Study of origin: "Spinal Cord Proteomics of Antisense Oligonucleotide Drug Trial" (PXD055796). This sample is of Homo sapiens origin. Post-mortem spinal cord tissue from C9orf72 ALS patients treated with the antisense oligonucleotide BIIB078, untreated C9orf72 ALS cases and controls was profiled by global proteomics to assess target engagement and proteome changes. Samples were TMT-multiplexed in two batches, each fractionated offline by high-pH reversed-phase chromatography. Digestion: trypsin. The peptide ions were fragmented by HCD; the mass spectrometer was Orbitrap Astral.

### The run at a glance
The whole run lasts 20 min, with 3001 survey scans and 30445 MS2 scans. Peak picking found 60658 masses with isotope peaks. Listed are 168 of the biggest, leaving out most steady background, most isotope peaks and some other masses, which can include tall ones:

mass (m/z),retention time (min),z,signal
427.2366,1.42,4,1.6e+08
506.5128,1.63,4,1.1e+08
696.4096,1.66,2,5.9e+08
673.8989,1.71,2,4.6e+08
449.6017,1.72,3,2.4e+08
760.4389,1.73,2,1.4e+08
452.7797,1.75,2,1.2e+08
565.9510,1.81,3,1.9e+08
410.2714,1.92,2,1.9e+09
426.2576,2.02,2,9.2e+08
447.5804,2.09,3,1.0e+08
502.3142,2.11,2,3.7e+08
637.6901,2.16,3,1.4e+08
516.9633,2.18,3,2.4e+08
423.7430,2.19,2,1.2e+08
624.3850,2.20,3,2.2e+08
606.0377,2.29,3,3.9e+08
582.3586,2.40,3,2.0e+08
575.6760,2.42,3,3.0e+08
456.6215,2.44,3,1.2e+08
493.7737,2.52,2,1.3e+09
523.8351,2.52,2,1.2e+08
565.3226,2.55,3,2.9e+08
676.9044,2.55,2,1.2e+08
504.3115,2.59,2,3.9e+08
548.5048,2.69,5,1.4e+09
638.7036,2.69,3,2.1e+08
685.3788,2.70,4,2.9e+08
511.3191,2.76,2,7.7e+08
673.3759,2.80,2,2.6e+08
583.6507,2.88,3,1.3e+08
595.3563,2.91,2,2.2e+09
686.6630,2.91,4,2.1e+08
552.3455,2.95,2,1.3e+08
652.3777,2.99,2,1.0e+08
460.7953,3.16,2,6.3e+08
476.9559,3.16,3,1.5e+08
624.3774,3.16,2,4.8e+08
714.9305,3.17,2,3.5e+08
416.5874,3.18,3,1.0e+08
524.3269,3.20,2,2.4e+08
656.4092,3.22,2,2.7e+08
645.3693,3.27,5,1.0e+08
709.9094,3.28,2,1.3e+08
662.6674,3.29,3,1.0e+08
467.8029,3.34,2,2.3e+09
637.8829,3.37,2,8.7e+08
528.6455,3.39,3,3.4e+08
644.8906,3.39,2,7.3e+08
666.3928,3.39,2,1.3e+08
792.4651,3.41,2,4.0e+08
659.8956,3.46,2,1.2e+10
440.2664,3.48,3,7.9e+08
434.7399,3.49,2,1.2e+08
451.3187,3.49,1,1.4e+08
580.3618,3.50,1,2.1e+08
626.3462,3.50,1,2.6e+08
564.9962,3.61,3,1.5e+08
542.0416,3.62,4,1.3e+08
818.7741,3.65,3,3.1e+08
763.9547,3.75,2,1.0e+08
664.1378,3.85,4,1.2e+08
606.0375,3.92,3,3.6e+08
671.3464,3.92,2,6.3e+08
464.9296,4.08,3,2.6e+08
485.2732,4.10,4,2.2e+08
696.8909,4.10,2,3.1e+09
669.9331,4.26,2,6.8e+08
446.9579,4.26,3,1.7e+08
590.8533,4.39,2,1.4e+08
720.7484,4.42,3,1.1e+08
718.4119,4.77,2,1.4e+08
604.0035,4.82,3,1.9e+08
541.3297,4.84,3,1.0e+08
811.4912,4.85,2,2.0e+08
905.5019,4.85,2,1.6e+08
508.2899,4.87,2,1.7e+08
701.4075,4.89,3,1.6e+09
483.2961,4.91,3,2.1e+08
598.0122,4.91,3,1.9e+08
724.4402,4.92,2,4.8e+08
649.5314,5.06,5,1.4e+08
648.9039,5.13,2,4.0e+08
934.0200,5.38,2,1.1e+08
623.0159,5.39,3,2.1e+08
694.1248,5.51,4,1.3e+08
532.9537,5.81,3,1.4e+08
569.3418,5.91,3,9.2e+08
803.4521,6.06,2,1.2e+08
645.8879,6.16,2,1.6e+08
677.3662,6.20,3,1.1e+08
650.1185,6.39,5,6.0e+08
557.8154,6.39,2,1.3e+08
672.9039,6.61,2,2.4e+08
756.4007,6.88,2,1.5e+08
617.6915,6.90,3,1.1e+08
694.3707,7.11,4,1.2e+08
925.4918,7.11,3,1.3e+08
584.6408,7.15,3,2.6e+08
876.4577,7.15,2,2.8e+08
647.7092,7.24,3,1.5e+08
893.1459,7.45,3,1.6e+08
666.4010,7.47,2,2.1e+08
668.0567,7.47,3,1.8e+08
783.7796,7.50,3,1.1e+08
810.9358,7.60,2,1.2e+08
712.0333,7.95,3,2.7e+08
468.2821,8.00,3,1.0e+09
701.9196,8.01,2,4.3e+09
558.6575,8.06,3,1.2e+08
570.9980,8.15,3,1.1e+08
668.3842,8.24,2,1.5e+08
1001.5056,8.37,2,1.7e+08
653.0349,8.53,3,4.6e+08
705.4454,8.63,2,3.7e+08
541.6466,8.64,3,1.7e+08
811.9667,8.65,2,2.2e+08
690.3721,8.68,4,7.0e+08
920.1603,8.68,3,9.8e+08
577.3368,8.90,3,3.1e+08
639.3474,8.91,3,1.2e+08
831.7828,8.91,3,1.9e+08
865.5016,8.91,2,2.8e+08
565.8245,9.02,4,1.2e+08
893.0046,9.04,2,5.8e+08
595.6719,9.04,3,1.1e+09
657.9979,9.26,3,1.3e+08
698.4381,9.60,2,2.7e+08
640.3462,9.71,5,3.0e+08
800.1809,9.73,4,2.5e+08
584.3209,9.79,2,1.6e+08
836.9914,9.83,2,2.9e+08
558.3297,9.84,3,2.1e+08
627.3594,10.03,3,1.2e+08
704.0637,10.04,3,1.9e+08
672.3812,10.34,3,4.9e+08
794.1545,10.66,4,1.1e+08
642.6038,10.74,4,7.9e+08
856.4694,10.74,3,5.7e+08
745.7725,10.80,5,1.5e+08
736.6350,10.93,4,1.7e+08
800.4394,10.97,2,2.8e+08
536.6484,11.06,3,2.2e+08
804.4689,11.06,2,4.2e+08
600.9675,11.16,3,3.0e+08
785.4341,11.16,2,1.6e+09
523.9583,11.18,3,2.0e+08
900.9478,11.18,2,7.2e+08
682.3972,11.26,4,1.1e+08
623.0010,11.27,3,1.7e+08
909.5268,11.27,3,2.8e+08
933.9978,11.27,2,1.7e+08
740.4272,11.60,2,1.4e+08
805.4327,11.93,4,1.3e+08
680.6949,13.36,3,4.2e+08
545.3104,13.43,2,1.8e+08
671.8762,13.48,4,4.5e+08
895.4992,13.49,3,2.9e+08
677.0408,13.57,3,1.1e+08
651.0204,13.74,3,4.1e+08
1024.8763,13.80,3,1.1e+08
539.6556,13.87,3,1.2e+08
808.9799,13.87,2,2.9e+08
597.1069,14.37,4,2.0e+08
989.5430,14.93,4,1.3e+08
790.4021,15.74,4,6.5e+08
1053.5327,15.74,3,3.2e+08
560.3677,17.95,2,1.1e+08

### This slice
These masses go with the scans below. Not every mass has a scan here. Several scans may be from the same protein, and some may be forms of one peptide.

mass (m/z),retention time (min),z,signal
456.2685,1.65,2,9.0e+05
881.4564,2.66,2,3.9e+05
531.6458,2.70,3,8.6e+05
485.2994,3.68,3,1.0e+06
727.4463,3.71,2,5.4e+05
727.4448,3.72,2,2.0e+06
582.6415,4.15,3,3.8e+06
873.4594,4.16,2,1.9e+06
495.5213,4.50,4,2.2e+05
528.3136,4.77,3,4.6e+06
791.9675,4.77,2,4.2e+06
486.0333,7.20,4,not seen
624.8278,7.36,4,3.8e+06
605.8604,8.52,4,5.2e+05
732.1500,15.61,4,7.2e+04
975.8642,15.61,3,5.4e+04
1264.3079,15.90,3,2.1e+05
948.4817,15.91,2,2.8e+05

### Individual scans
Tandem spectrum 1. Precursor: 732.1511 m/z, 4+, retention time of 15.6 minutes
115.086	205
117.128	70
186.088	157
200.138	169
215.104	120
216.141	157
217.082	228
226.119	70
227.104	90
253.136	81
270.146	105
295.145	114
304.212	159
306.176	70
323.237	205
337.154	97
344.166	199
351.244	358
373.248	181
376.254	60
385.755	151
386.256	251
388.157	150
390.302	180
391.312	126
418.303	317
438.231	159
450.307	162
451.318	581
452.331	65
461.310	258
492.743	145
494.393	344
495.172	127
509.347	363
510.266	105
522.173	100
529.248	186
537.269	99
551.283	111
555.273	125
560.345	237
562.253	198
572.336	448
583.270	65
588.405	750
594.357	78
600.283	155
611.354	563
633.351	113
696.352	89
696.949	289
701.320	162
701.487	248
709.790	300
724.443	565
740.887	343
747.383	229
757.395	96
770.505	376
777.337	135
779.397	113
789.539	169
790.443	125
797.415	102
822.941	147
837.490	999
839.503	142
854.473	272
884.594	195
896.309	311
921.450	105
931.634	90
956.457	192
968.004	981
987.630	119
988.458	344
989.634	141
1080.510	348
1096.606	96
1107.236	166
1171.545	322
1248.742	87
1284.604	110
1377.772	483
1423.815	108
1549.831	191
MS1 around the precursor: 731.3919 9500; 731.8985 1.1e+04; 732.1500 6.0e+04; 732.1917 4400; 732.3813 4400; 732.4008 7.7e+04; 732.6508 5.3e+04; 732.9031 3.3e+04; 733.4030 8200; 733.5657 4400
Peptide: [TMTpro]-IAVLSLSEMEPQDLELELC[Carbamidomethyl]K[TMTpro] [90%]
Matched peaks: 588.41 = b3; 451.32 = y1; 724.44 = y3; 611.35 = y2; 1377.77 = b10; 770.51 = b5-H2O; 418.30 = b1; 701.49 = b4; 390.30 = a1; 1248.74 = b9; 306.18 = y2²⁺

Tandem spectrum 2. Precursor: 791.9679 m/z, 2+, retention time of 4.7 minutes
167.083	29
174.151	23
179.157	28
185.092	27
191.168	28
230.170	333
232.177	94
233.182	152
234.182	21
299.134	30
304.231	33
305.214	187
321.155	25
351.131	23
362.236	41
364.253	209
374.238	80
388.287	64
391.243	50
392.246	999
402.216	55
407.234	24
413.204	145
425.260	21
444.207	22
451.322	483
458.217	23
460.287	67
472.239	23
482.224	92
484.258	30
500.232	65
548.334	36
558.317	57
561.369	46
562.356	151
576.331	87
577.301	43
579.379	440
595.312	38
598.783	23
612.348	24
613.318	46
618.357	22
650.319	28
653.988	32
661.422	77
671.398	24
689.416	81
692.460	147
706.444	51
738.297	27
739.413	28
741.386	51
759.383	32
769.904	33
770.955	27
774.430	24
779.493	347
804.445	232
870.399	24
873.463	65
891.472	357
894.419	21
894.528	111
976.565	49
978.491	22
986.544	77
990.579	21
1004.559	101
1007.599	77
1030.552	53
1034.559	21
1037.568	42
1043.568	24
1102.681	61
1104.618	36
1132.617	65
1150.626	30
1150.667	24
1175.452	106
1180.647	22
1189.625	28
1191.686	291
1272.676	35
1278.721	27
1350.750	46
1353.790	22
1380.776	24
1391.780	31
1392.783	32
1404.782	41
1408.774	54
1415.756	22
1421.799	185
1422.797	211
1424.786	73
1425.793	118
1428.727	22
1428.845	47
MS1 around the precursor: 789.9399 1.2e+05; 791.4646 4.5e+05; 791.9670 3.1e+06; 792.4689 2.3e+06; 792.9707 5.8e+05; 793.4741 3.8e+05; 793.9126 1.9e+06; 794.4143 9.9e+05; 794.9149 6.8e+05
Peptide: [TMTpro]-SPSIDSIQK[TMTpro] [99%]
Matched peaks: 392.25 = b1; 451.32 = y1; 579.38 = y2; 891.47 = b6; 779.49 = y4; 1191.69 = y8; 804.45 = b5; 364.25 = a1; 305.21 = tag ion; 562.36 = y2-NH3; 692.46 = y3; 413.20 = PSID internal; 894.53 = y5; 1004.56 = b7; 576.33 = b3; 689.42 = b4; 986.54 = b7-H2O; 1007.60 = y6; 661.42 = a4; 1132.62 = b8; 873.46 = b6-H2O; 500.23 = PSIDS internal; 558.32 = b3-H2O; 976.57 = a7; 613.32 = PSIDSI internal; 561.37 = y2-H2O; 548.33 = a3; 1104.62 = a8; 167.08 = PS-H2O internal; 185.09 = PS internal; 671.40 = b4-H2O; 444.21 = DSIQ internal; 990.58 = y6-NH3

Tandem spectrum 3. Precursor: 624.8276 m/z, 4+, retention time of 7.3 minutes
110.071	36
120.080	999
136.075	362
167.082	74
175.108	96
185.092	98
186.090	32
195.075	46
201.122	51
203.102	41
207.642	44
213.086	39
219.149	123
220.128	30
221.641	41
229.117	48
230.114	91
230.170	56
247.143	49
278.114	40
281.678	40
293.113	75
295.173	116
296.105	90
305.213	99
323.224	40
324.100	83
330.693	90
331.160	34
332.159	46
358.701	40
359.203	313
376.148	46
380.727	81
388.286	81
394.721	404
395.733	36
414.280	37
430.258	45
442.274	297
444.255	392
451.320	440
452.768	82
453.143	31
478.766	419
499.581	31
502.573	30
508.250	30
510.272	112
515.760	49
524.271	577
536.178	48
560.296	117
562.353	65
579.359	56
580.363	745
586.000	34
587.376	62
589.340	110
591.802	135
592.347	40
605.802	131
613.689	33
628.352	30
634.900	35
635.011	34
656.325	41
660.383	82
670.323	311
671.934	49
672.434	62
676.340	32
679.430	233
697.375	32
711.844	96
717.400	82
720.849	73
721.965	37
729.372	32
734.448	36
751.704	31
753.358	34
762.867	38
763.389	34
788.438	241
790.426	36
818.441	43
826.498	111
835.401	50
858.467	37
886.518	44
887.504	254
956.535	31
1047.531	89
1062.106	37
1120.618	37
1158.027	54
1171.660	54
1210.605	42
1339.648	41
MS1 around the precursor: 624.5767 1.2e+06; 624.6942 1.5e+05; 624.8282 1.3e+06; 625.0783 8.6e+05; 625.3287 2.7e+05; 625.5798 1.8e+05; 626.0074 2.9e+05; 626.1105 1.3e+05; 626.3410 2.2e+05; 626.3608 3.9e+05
Peptide: [TMTpro]-HFAGAVC[Carbamidomethyl]YETTQFVEK[TMTpro] isolated at M+1 [99%]
Matched peaks: 120.08 = immonium F; 580.36 = y2; 524.27 = b7²⁺; 451.32 = y1; 394.72 = b5²⁺; 444.26 = b6²⁺; 136.08 = immonium Y; 359.20 = b4²⁺; 670.32 = b9²⁺; 442.27 = b1; 887.50 = b6; 788.44 = b5; 679.43 = y3; 605.80 = b8²⁺; 219.15 = FV-CO internal; 295.17 = b2²⁺; 826.50 = y4; 589.34 = b2; 305.21 = tag ion; 185.09 = TT-H2O internal; 711.84 = b10-H2O²⁺; 175.11 = TT-CO internal; 230.11 = TQ internal; 296.11 = C[Carbamidomethyl]Y-CO internal; 330.69 = b3²⁺; 1047.53 = b7; 324.10 = C[Carbamidomethyl]Y internal; 660.38 = b3; 717.40 = b4; 293.11 = YE internal; 720.85 = b10²⁺; 562.35 = y2-H2O; 201.12 = VE-CO internal; 835.40 = b12²⁺; 247.14 = FV internal; 229.12 = VE internal; 1210.61 = b8; 203.10 = TT internal; 1339.65 = b9; 221.64 = b1²⁺; 281.68 = y2-H2O²⁺; 414.28 = a1; 110.07 = immonium H; 331.16 = TTQ internal; 453.14 = C[Carbamidomethyl]YE internal

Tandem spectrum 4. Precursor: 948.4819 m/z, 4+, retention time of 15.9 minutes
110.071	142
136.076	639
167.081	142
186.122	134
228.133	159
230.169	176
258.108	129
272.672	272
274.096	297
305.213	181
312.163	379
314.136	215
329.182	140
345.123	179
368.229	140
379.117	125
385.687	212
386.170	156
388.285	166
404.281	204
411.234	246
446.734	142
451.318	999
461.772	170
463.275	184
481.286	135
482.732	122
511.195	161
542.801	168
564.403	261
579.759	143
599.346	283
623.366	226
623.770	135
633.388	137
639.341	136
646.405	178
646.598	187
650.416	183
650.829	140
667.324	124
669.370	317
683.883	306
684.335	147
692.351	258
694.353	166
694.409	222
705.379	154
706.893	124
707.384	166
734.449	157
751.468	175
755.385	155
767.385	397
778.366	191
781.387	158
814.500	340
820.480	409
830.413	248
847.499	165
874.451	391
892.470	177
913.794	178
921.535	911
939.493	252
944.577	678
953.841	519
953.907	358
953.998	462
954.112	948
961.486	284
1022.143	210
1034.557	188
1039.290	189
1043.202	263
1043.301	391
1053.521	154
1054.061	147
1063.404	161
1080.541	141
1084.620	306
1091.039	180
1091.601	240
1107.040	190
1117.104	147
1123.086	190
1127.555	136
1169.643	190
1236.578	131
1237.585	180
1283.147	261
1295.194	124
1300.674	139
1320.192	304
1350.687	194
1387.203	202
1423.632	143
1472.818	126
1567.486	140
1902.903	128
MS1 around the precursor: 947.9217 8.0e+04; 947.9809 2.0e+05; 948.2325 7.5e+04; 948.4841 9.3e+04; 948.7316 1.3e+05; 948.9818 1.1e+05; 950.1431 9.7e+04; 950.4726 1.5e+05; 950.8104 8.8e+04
Peptide: [TMTpro]-SADNLSC[Carbamidomethyl]PSPLNVMEPVTELMQEQSYLK[TMTpro] isolated at M+2 [90%]
Matched peaks: 451.32 = y1; 136.08 = immonium Y; 874.45 = b6-H2O; 814.50 = y4; 564.40 = y2; 692.35 = b4; 463.28 = b2; 305.21 = tag ion; 1237.59 = b9 iso1; 892.47 = b6; 1236.58 = b9; 1902.90 = b15-NH3

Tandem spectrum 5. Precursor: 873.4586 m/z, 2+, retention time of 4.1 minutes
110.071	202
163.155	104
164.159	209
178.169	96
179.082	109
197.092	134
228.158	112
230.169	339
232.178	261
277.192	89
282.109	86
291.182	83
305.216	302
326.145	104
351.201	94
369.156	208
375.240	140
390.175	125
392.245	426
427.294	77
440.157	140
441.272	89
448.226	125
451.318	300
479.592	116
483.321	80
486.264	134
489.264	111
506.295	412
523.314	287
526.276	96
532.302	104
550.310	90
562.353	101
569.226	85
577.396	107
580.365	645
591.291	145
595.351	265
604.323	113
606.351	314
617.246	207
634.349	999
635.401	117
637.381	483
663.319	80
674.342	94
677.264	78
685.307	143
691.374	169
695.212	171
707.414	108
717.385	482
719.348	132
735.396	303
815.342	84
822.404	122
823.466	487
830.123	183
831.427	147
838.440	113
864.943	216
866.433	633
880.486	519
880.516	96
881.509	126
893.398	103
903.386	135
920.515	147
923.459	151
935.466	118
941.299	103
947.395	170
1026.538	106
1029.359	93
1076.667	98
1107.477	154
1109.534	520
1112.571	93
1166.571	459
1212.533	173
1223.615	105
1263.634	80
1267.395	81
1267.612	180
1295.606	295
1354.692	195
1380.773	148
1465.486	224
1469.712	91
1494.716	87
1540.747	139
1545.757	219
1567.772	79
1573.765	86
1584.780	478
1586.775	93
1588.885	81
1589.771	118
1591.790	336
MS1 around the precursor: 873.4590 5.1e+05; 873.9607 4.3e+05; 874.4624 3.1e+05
Peptide: [TMTpro]-SNQTMGWGEK[TMTpro] [99%]
Matched peaks: 634.35 = b3; 580.37 = y2; 866.43 = b5; 1109.53 = b7; 880.49 = y5; 823.47 = y4; 637.38 = y3; 717.39 = b4-H2O; 1166.57 = b8; 392.25 = b1; 506.30 = b2; 606.35 = a3; 735.40 = b4; 305.22 = tag ion; 451.32 = y1; 1295.61 = b9; 864.94 = prec-NH3²⁺; 1354.69 = y9; 1267.61 = a9; 923.46 = b6; 838.44 = a5; 489.26 = b2-NH3; 1223.62 = y8-NH3; 562.35 = y2-H2O; 1112.57 = y7

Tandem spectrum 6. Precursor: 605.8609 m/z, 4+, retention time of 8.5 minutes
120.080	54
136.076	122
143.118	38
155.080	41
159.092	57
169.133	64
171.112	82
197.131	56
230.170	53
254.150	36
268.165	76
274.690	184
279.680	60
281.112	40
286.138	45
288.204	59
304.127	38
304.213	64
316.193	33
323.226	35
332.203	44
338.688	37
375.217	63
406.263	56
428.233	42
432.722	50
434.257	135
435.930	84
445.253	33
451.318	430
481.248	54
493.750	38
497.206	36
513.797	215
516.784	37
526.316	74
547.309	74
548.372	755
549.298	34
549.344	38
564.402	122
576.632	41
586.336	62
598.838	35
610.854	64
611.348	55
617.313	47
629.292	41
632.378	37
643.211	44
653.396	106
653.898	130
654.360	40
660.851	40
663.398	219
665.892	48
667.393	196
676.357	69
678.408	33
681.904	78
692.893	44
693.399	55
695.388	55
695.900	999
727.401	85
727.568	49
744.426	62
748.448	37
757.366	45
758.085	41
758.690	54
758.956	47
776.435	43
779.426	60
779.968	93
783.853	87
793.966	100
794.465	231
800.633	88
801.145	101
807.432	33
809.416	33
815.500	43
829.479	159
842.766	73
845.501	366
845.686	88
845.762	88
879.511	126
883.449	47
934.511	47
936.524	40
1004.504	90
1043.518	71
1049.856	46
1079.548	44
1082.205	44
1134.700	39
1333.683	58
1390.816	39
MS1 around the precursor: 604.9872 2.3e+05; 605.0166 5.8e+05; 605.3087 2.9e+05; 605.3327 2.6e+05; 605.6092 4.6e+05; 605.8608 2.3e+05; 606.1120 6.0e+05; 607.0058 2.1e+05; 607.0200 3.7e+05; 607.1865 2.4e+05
Peptide: [TMTpro]-EPERPLPPLGPVAVDPK[TMTpro] isolated at M+1 [99%]
Matched peaks: 695.90 = b10²⁺; 548.37 = y2; 451.32 = y1; 794.47 = b12²⁺ iso1; 663.40 = y3; 513.80 = b6²⁺; 667.39 = b9²⁺; 274.69 = y2²⁺; 829.48 = b13²⁺; 434.26 = b1; 793.97 = b12²⁺; 171.11 = LG internal; 268.17 = PLG internal; 610.85 = b8²⁺; 744.43 = b11²⁺; 406.26 = a1; 286.14 = AVD internal; 332.20 = y3²⁺; 815.50 = y5-H2O; 155.08 = GP internal; 936.52 = b15²⁺; 1390.82 = b10; 143.12 = LG-CO internal; 254.15 = GPV internal

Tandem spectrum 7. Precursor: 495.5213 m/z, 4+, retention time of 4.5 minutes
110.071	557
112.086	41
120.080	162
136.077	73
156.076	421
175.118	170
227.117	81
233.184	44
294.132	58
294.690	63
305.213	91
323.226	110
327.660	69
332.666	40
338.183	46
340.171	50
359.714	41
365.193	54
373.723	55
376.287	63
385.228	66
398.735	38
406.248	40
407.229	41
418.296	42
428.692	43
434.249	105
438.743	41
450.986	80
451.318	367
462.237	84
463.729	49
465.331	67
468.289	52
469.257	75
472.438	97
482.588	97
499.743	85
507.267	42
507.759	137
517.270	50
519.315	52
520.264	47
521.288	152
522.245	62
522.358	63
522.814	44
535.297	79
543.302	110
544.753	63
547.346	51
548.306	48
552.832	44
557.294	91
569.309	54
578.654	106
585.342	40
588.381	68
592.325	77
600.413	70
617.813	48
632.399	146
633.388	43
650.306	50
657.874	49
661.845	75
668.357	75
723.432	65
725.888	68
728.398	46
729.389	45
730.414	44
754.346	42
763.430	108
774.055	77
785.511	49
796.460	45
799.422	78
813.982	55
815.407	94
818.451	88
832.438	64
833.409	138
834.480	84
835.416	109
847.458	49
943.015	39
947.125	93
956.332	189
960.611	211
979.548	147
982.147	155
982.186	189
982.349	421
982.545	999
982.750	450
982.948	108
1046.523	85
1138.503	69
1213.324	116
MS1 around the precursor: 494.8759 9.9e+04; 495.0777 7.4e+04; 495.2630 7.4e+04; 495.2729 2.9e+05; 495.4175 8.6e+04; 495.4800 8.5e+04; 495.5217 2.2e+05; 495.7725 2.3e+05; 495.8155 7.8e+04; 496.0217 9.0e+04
Peptide: [TMTpro]-ETGHLDGVFMHK[TMTpro] [85%] / another sequence or form [15%]
Matched peaks: 110.07 = immonium H; 451.32 = y1; 120.08 = immonium F; 507.76 = b7²⁺; 434.25 = b1; 305.21 = tag ion; 557.29 = b8²⁺; 535.30 = b2; 592.33 = b3; 588.38 = y2; 294.69 = y2²⁺; 569.31 = y7²⁺; 365.19 = b4²⁺; 729.39 = b4

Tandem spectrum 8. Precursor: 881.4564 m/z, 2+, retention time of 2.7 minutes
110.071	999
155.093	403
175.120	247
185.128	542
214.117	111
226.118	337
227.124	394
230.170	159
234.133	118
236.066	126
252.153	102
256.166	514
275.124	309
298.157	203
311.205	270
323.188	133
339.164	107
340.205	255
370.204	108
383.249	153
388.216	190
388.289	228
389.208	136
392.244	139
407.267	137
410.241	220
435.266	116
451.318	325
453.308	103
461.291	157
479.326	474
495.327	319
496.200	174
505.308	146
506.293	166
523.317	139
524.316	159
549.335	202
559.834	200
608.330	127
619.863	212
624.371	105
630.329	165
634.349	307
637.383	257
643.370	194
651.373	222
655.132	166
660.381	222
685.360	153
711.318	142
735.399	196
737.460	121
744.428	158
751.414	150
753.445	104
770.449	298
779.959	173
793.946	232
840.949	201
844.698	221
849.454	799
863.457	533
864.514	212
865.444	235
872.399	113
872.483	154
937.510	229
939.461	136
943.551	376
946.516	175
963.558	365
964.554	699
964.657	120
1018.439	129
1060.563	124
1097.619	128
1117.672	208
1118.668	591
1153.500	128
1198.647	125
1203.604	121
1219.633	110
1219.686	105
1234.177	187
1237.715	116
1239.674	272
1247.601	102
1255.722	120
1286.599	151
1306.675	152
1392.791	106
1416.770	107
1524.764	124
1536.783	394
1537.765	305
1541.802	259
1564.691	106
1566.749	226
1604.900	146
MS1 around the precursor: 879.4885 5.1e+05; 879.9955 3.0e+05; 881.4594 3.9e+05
Against scan 5, the neutral mass is about 16.00 Da heavier. Shared peaks include scan 5's b1, b2, b3, b4, y1 and y3. Moved by the same mass: scan 5's b6 to 939.46.
Peptide: [TMTpro]-SNQTM[Oxidation]GWGEK[TMTpro] [90%]
Matched peaks: 863.46 = y5-NH3; 451.32 = y1; 634.35 = b3; 637.38 = y3; 735.40 = b4; 506.29 = b2; 1306.68 = y9-CH4SO; 392.24 = b1; 939.46 = b6; 1247.60 = b9-CH4SO

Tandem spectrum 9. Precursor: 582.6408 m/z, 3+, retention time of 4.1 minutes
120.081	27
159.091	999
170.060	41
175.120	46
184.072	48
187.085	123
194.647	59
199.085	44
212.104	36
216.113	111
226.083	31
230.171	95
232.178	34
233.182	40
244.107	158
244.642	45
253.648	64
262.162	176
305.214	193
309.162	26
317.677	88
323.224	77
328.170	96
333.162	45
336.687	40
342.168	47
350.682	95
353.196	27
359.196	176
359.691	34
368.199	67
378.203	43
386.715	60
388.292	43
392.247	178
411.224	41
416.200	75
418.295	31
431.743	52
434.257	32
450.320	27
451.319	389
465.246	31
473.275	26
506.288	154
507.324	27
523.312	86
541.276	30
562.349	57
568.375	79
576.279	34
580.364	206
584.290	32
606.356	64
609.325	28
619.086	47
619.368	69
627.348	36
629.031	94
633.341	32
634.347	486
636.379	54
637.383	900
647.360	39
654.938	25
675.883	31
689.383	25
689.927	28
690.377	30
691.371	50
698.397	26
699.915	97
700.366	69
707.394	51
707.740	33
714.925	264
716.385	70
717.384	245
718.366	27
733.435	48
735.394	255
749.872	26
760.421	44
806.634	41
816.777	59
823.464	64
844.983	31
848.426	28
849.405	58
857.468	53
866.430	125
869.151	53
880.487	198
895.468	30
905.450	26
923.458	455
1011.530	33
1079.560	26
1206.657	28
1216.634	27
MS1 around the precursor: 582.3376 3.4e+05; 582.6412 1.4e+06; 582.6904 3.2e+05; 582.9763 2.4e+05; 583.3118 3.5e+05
Same neutral mass as scan 5, in a different charge state and at about the same time. Shared peaks include that scan's b4, b5, b6, y1, y2, y3, y4 and y5.
Peptide: [TMTpro]-SNQTMGWGEK[TMTpro] [99%]
Matched peaks: 159.09 = immonium W; 637.38 = y3; 634.35 = b3; 923.46 = b6; 451.32 = y1; 735.39 = b4; 717.38 = b4-H2O; 580.36 = y2; 880.49 = y5; 305.21 = tag ion; 392.25 = b1; 244.11 = GW internal; 506.29 = b2; 866.43 = b5; 216.11 = GW-CO internal; 619.37 = y3-H2O; 823.46 = y4; 606.36 = a3; 849.41 = b5-NH3; 562.35 = y2-H2O; 431.74 = y5-H2O²⁺; 1011.53 = y6; 895.47 = a6; 848.43 = b5-H2O; 718.37 = b4-NH3; 905.45 = b6-H2O

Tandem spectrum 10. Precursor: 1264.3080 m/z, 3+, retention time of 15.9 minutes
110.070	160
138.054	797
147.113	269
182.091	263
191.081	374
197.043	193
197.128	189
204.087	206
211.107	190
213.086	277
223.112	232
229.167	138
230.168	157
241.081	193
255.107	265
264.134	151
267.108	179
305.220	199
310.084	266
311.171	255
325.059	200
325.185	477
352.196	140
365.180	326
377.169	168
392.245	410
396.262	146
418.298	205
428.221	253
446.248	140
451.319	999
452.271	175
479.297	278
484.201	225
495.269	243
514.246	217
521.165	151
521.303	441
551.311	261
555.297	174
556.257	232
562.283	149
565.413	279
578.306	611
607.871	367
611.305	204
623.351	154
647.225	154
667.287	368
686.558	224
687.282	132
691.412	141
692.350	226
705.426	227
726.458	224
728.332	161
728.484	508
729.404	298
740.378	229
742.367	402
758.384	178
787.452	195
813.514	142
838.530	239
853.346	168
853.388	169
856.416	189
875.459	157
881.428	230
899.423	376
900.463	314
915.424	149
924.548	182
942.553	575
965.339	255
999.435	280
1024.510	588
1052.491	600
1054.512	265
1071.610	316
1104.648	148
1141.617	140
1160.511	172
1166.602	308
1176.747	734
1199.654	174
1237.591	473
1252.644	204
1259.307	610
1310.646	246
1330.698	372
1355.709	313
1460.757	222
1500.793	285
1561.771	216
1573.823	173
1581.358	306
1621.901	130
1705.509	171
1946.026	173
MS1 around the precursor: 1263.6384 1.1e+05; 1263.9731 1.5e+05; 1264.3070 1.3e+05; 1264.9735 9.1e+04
Peptide: [TMTpro]-SADNLSC[Carbamidomethyl]PSPLNVMEPVTELMQEQSYLK[TMTpro] isolated at M+2 [90%]
Matched peaks: 451.32 = y1; 578.31 = b3; 1052.49 = b7; 942.55 = y5; 392.25 = b1; 1330.70 = y8; 1071.61 = y6; 692.35 = b4; 924.55 = y5-H2O; 1199.65 = y7

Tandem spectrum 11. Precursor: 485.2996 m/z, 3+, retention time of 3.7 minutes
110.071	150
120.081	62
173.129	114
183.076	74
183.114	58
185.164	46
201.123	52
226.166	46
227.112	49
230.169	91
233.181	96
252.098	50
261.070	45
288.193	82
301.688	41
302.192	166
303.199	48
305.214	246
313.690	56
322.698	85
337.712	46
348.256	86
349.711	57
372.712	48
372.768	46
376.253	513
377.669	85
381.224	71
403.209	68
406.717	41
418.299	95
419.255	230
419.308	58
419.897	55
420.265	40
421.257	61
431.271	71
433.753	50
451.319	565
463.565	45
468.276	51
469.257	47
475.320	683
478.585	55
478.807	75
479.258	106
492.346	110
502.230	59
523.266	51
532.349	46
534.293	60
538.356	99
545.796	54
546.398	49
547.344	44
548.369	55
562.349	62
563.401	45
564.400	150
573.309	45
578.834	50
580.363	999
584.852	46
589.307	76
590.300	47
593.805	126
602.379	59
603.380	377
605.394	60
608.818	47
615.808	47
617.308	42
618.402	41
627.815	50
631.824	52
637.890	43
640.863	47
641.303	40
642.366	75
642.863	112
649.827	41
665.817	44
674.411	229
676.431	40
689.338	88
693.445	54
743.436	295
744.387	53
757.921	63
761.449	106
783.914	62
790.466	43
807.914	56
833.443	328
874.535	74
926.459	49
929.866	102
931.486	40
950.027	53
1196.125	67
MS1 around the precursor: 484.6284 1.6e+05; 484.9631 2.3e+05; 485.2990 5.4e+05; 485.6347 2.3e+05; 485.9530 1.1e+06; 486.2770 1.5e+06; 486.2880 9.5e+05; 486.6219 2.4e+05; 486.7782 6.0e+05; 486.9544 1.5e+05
Peptide: [TMTpro]-AVQASIEK[TMTpro] [99%]
Matched peaks: 580.36 = y2; 475.32 = b2; 451.32 = y1; 376.25 = b1; 603.38 = b3; 743.44 = b5-H2O; 305.21 = tag ion; 674.41 = b4; 173.13 = SI-CO internal; 761.45 = b5; 348.26 = a1; 874.54 = b6; 562.35 = y2-H2O; 183.11 = SI-H2O internal; 693.45 = y3; 201.12 = SI internal; 226.17 = y1²⁺; 676.43 = y3-NH3

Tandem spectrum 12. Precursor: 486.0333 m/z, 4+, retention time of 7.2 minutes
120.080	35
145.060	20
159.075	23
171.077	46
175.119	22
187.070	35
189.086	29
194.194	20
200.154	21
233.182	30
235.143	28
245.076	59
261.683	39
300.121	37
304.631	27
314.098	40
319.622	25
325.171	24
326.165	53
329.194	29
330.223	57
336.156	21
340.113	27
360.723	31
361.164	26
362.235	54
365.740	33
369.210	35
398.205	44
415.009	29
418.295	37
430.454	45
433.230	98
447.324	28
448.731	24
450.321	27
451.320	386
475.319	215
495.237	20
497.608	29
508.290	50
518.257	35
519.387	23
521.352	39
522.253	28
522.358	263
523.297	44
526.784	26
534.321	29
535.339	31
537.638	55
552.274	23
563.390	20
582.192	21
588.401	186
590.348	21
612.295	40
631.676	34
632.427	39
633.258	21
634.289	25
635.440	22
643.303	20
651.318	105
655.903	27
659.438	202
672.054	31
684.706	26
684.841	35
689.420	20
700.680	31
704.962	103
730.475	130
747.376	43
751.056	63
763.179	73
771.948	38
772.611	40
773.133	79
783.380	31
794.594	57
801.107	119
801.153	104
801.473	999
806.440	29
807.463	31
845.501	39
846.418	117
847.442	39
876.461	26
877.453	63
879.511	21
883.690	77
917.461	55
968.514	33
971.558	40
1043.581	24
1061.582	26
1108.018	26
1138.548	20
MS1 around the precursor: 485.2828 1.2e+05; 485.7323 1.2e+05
Peptide: [TMTpro]-GILAADESTGSIAK[TMTpro] [99%]
Matched peaks: 451.32 = y1; 522.36 = y2; 475.32 = b2; 659.44 = b4; 588.40 = b3; 730.48 = b5; 362.24 = b1; 845.50 = b6; 261.68 = y2²⁺; 447.32 = a2; 1061.58 = b8; 1043.58 = b8-H2O; 635.44 = y3

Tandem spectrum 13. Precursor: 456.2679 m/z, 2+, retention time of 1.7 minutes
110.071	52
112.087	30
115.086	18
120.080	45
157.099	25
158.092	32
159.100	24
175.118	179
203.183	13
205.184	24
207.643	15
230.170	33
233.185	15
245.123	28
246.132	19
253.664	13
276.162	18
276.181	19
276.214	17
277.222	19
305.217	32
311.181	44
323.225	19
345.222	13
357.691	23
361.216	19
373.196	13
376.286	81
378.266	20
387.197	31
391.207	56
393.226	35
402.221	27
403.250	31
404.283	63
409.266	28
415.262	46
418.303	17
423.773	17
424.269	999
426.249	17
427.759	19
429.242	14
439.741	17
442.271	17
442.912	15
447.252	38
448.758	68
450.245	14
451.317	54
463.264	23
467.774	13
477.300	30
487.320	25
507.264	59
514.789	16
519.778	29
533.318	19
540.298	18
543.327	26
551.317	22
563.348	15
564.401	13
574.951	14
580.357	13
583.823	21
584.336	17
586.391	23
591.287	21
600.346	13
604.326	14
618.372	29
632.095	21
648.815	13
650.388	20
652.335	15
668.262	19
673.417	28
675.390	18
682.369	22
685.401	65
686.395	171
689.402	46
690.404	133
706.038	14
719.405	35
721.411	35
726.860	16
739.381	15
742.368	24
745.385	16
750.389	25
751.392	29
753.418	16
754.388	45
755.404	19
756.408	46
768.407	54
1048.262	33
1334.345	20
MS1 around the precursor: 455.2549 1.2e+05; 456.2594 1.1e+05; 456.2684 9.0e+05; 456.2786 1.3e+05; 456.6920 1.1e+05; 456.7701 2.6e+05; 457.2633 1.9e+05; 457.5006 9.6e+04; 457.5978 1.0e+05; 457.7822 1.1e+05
Peptide: not identified

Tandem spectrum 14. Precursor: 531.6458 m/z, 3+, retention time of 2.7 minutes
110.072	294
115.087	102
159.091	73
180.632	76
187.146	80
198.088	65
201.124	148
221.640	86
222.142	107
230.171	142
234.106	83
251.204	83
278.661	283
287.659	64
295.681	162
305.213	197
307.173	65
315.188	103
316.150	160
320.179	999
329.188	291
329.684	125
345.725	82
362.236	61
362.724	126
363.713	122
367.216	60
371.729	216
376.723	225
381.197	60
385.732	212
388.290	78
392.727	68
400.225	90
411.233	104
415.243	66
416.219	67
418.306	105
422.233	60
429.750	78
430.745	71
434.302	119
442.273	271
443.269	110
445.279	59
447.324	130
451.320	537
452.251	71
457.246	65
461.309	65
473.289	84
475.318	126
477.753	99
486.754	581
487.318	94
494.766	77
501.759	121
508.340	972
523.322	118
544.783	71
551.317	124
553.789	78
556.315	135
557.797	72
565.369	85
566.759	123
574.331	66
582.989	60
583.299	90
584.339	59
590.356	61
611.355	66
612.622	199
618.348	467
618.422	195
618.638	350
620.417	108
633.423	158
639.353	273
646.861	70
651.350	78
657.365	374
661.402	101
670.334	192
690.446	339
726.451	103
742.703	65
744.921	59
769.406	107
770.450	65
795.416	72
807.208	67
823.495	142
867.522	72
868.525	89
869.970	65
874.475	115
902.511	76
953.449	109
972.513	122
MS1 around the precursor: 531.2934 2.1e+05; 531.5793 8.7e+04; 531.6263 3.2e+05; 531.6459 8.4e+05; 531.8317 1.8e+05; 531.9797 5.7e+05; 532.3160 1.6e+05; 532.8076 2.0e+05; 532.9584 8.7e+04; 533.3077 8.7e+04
Peptide: [TMTpro]-HGGTLSDLGK[TMTpro] [99%]
Matched peaks: 320.18 = b4-H2O²⁺; 508.34 = y2; 486.75 = b7²⁺; 451.32 = y1; 657.37 = b4; 110.07 = immonium H; 329.19 = b4²⁺; 278.66 = b3²⁺; 639.35 = b4-H2O; 442.27 = b1; 376.72 = b5-H2O²⁺; 385.73 = b5²⁺; 305.21 = tag ion; 316.15 = LSD internal; 201.12 = LS internal; 556.32 = b3; 972.51 = b7; 477.75 = b7-H2O²⁺; 221.64 = b1²⁺; 770.45 = b5

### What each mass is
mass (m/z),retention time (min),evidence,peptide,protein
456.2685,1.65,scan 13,no label,-
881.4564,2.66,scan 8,[TMTpro]-SNQTM[Oxidation]GWGEK[TMTpro],MAP4K4
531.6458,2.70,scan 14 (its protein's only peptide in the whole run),[TMTpro]-HGGTLSDLGK[TMTpro],VMA12 (rests on one peptide)
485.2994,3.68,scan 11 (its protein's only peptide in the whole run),[TMTpro]-AVQASIEK[TMTpro],PNKD (rests on one peptide)
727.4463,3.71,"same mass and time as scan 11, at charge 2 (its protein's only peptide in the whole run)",[TMTpro]-AVQASIEK[TMTpro],PNKD (rests on one peptide)
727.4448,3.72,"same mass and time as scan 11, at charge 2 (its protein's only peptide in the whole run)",[TMTpro]-AVQASIEK[TMTpro],PNKD (rests on one peptide)
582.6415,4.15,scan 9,[TMTpro]-SNQTMGWGEK[TMTpro],MAP4K4
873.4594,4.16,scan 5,[TMTpro]-SNQTMGWGEK[TMTpro],MAP4K4
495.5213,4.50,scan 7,[TMTpro]-ETGHLDGVFMHK[TMTpro],MAP4K4 (or a close relative)
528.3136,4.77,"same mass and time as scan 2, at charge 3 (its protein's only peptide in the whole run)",[TMTpro]-SPSIDSIQK[TMTpro],CTNND2 (or a close relative) (rests on one peptide)
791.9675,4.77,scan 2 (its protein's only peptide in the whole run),[TMTpro]-SPSIDSIQK[TMTpro],CTNND2 (or a close relative) (rests on one peptide)
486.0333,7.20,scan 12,[TMTpro]-GILAADESTGSIAK[TMTpro],ALDOA
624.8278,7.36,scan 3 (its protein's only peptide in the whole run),[TMTpro]-HFAGAVC[Carbamidomethyl]YETTQFVEK[TMTpro] isolated at M+1,MYO6 (rests on one peptide)
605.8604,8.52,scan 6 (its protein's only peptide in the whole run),[TMTpro]-EPERPLPPLGPVAVDPK[TMTpro] isolated at M+1,C15orf40 (rests on one peptide)
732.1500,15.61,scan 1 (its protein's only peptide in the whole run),[TMTpro]-IAVLSLSEMEPQDLELELC[Carbamidomethyl]K[TMTpro],INPP5F (rests on one peptide)
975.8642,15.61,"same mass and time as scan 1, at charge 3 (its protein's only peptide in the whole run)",[TMTpro]-IAVLSLSEMEPQDLELELC[Carbamidomethyl]K[TMTpro],INPP5F (rests on one peptide)
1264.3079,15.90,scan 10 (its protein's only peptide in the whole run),[TMTpro]-SADNLSC[Carbamidomethyl]PSPLNVMEPVTELMQEQSYLK[TMTpro] isolated at M+2,ITPRID2 (rests on one peptide)
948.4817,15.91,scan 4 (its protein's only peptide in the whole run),[TMTpro]-SADNLSC[Carbamidomethyl]PSPLNVMEPVTELMQEQSYLK[TMTpro] isolated at M+2,ITPRID2 (rests on one peptide)

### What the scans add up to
- Scans 5, 7, 8 and 9: 2 peptides of Mitogen-activated protein kinase kinase kinase kinase 4 (MAP4K4, O95819). These scans cover residues 1170-1179 and 1187-1198 of its 1239 residues. 1 of the peptides could also come from a close relative.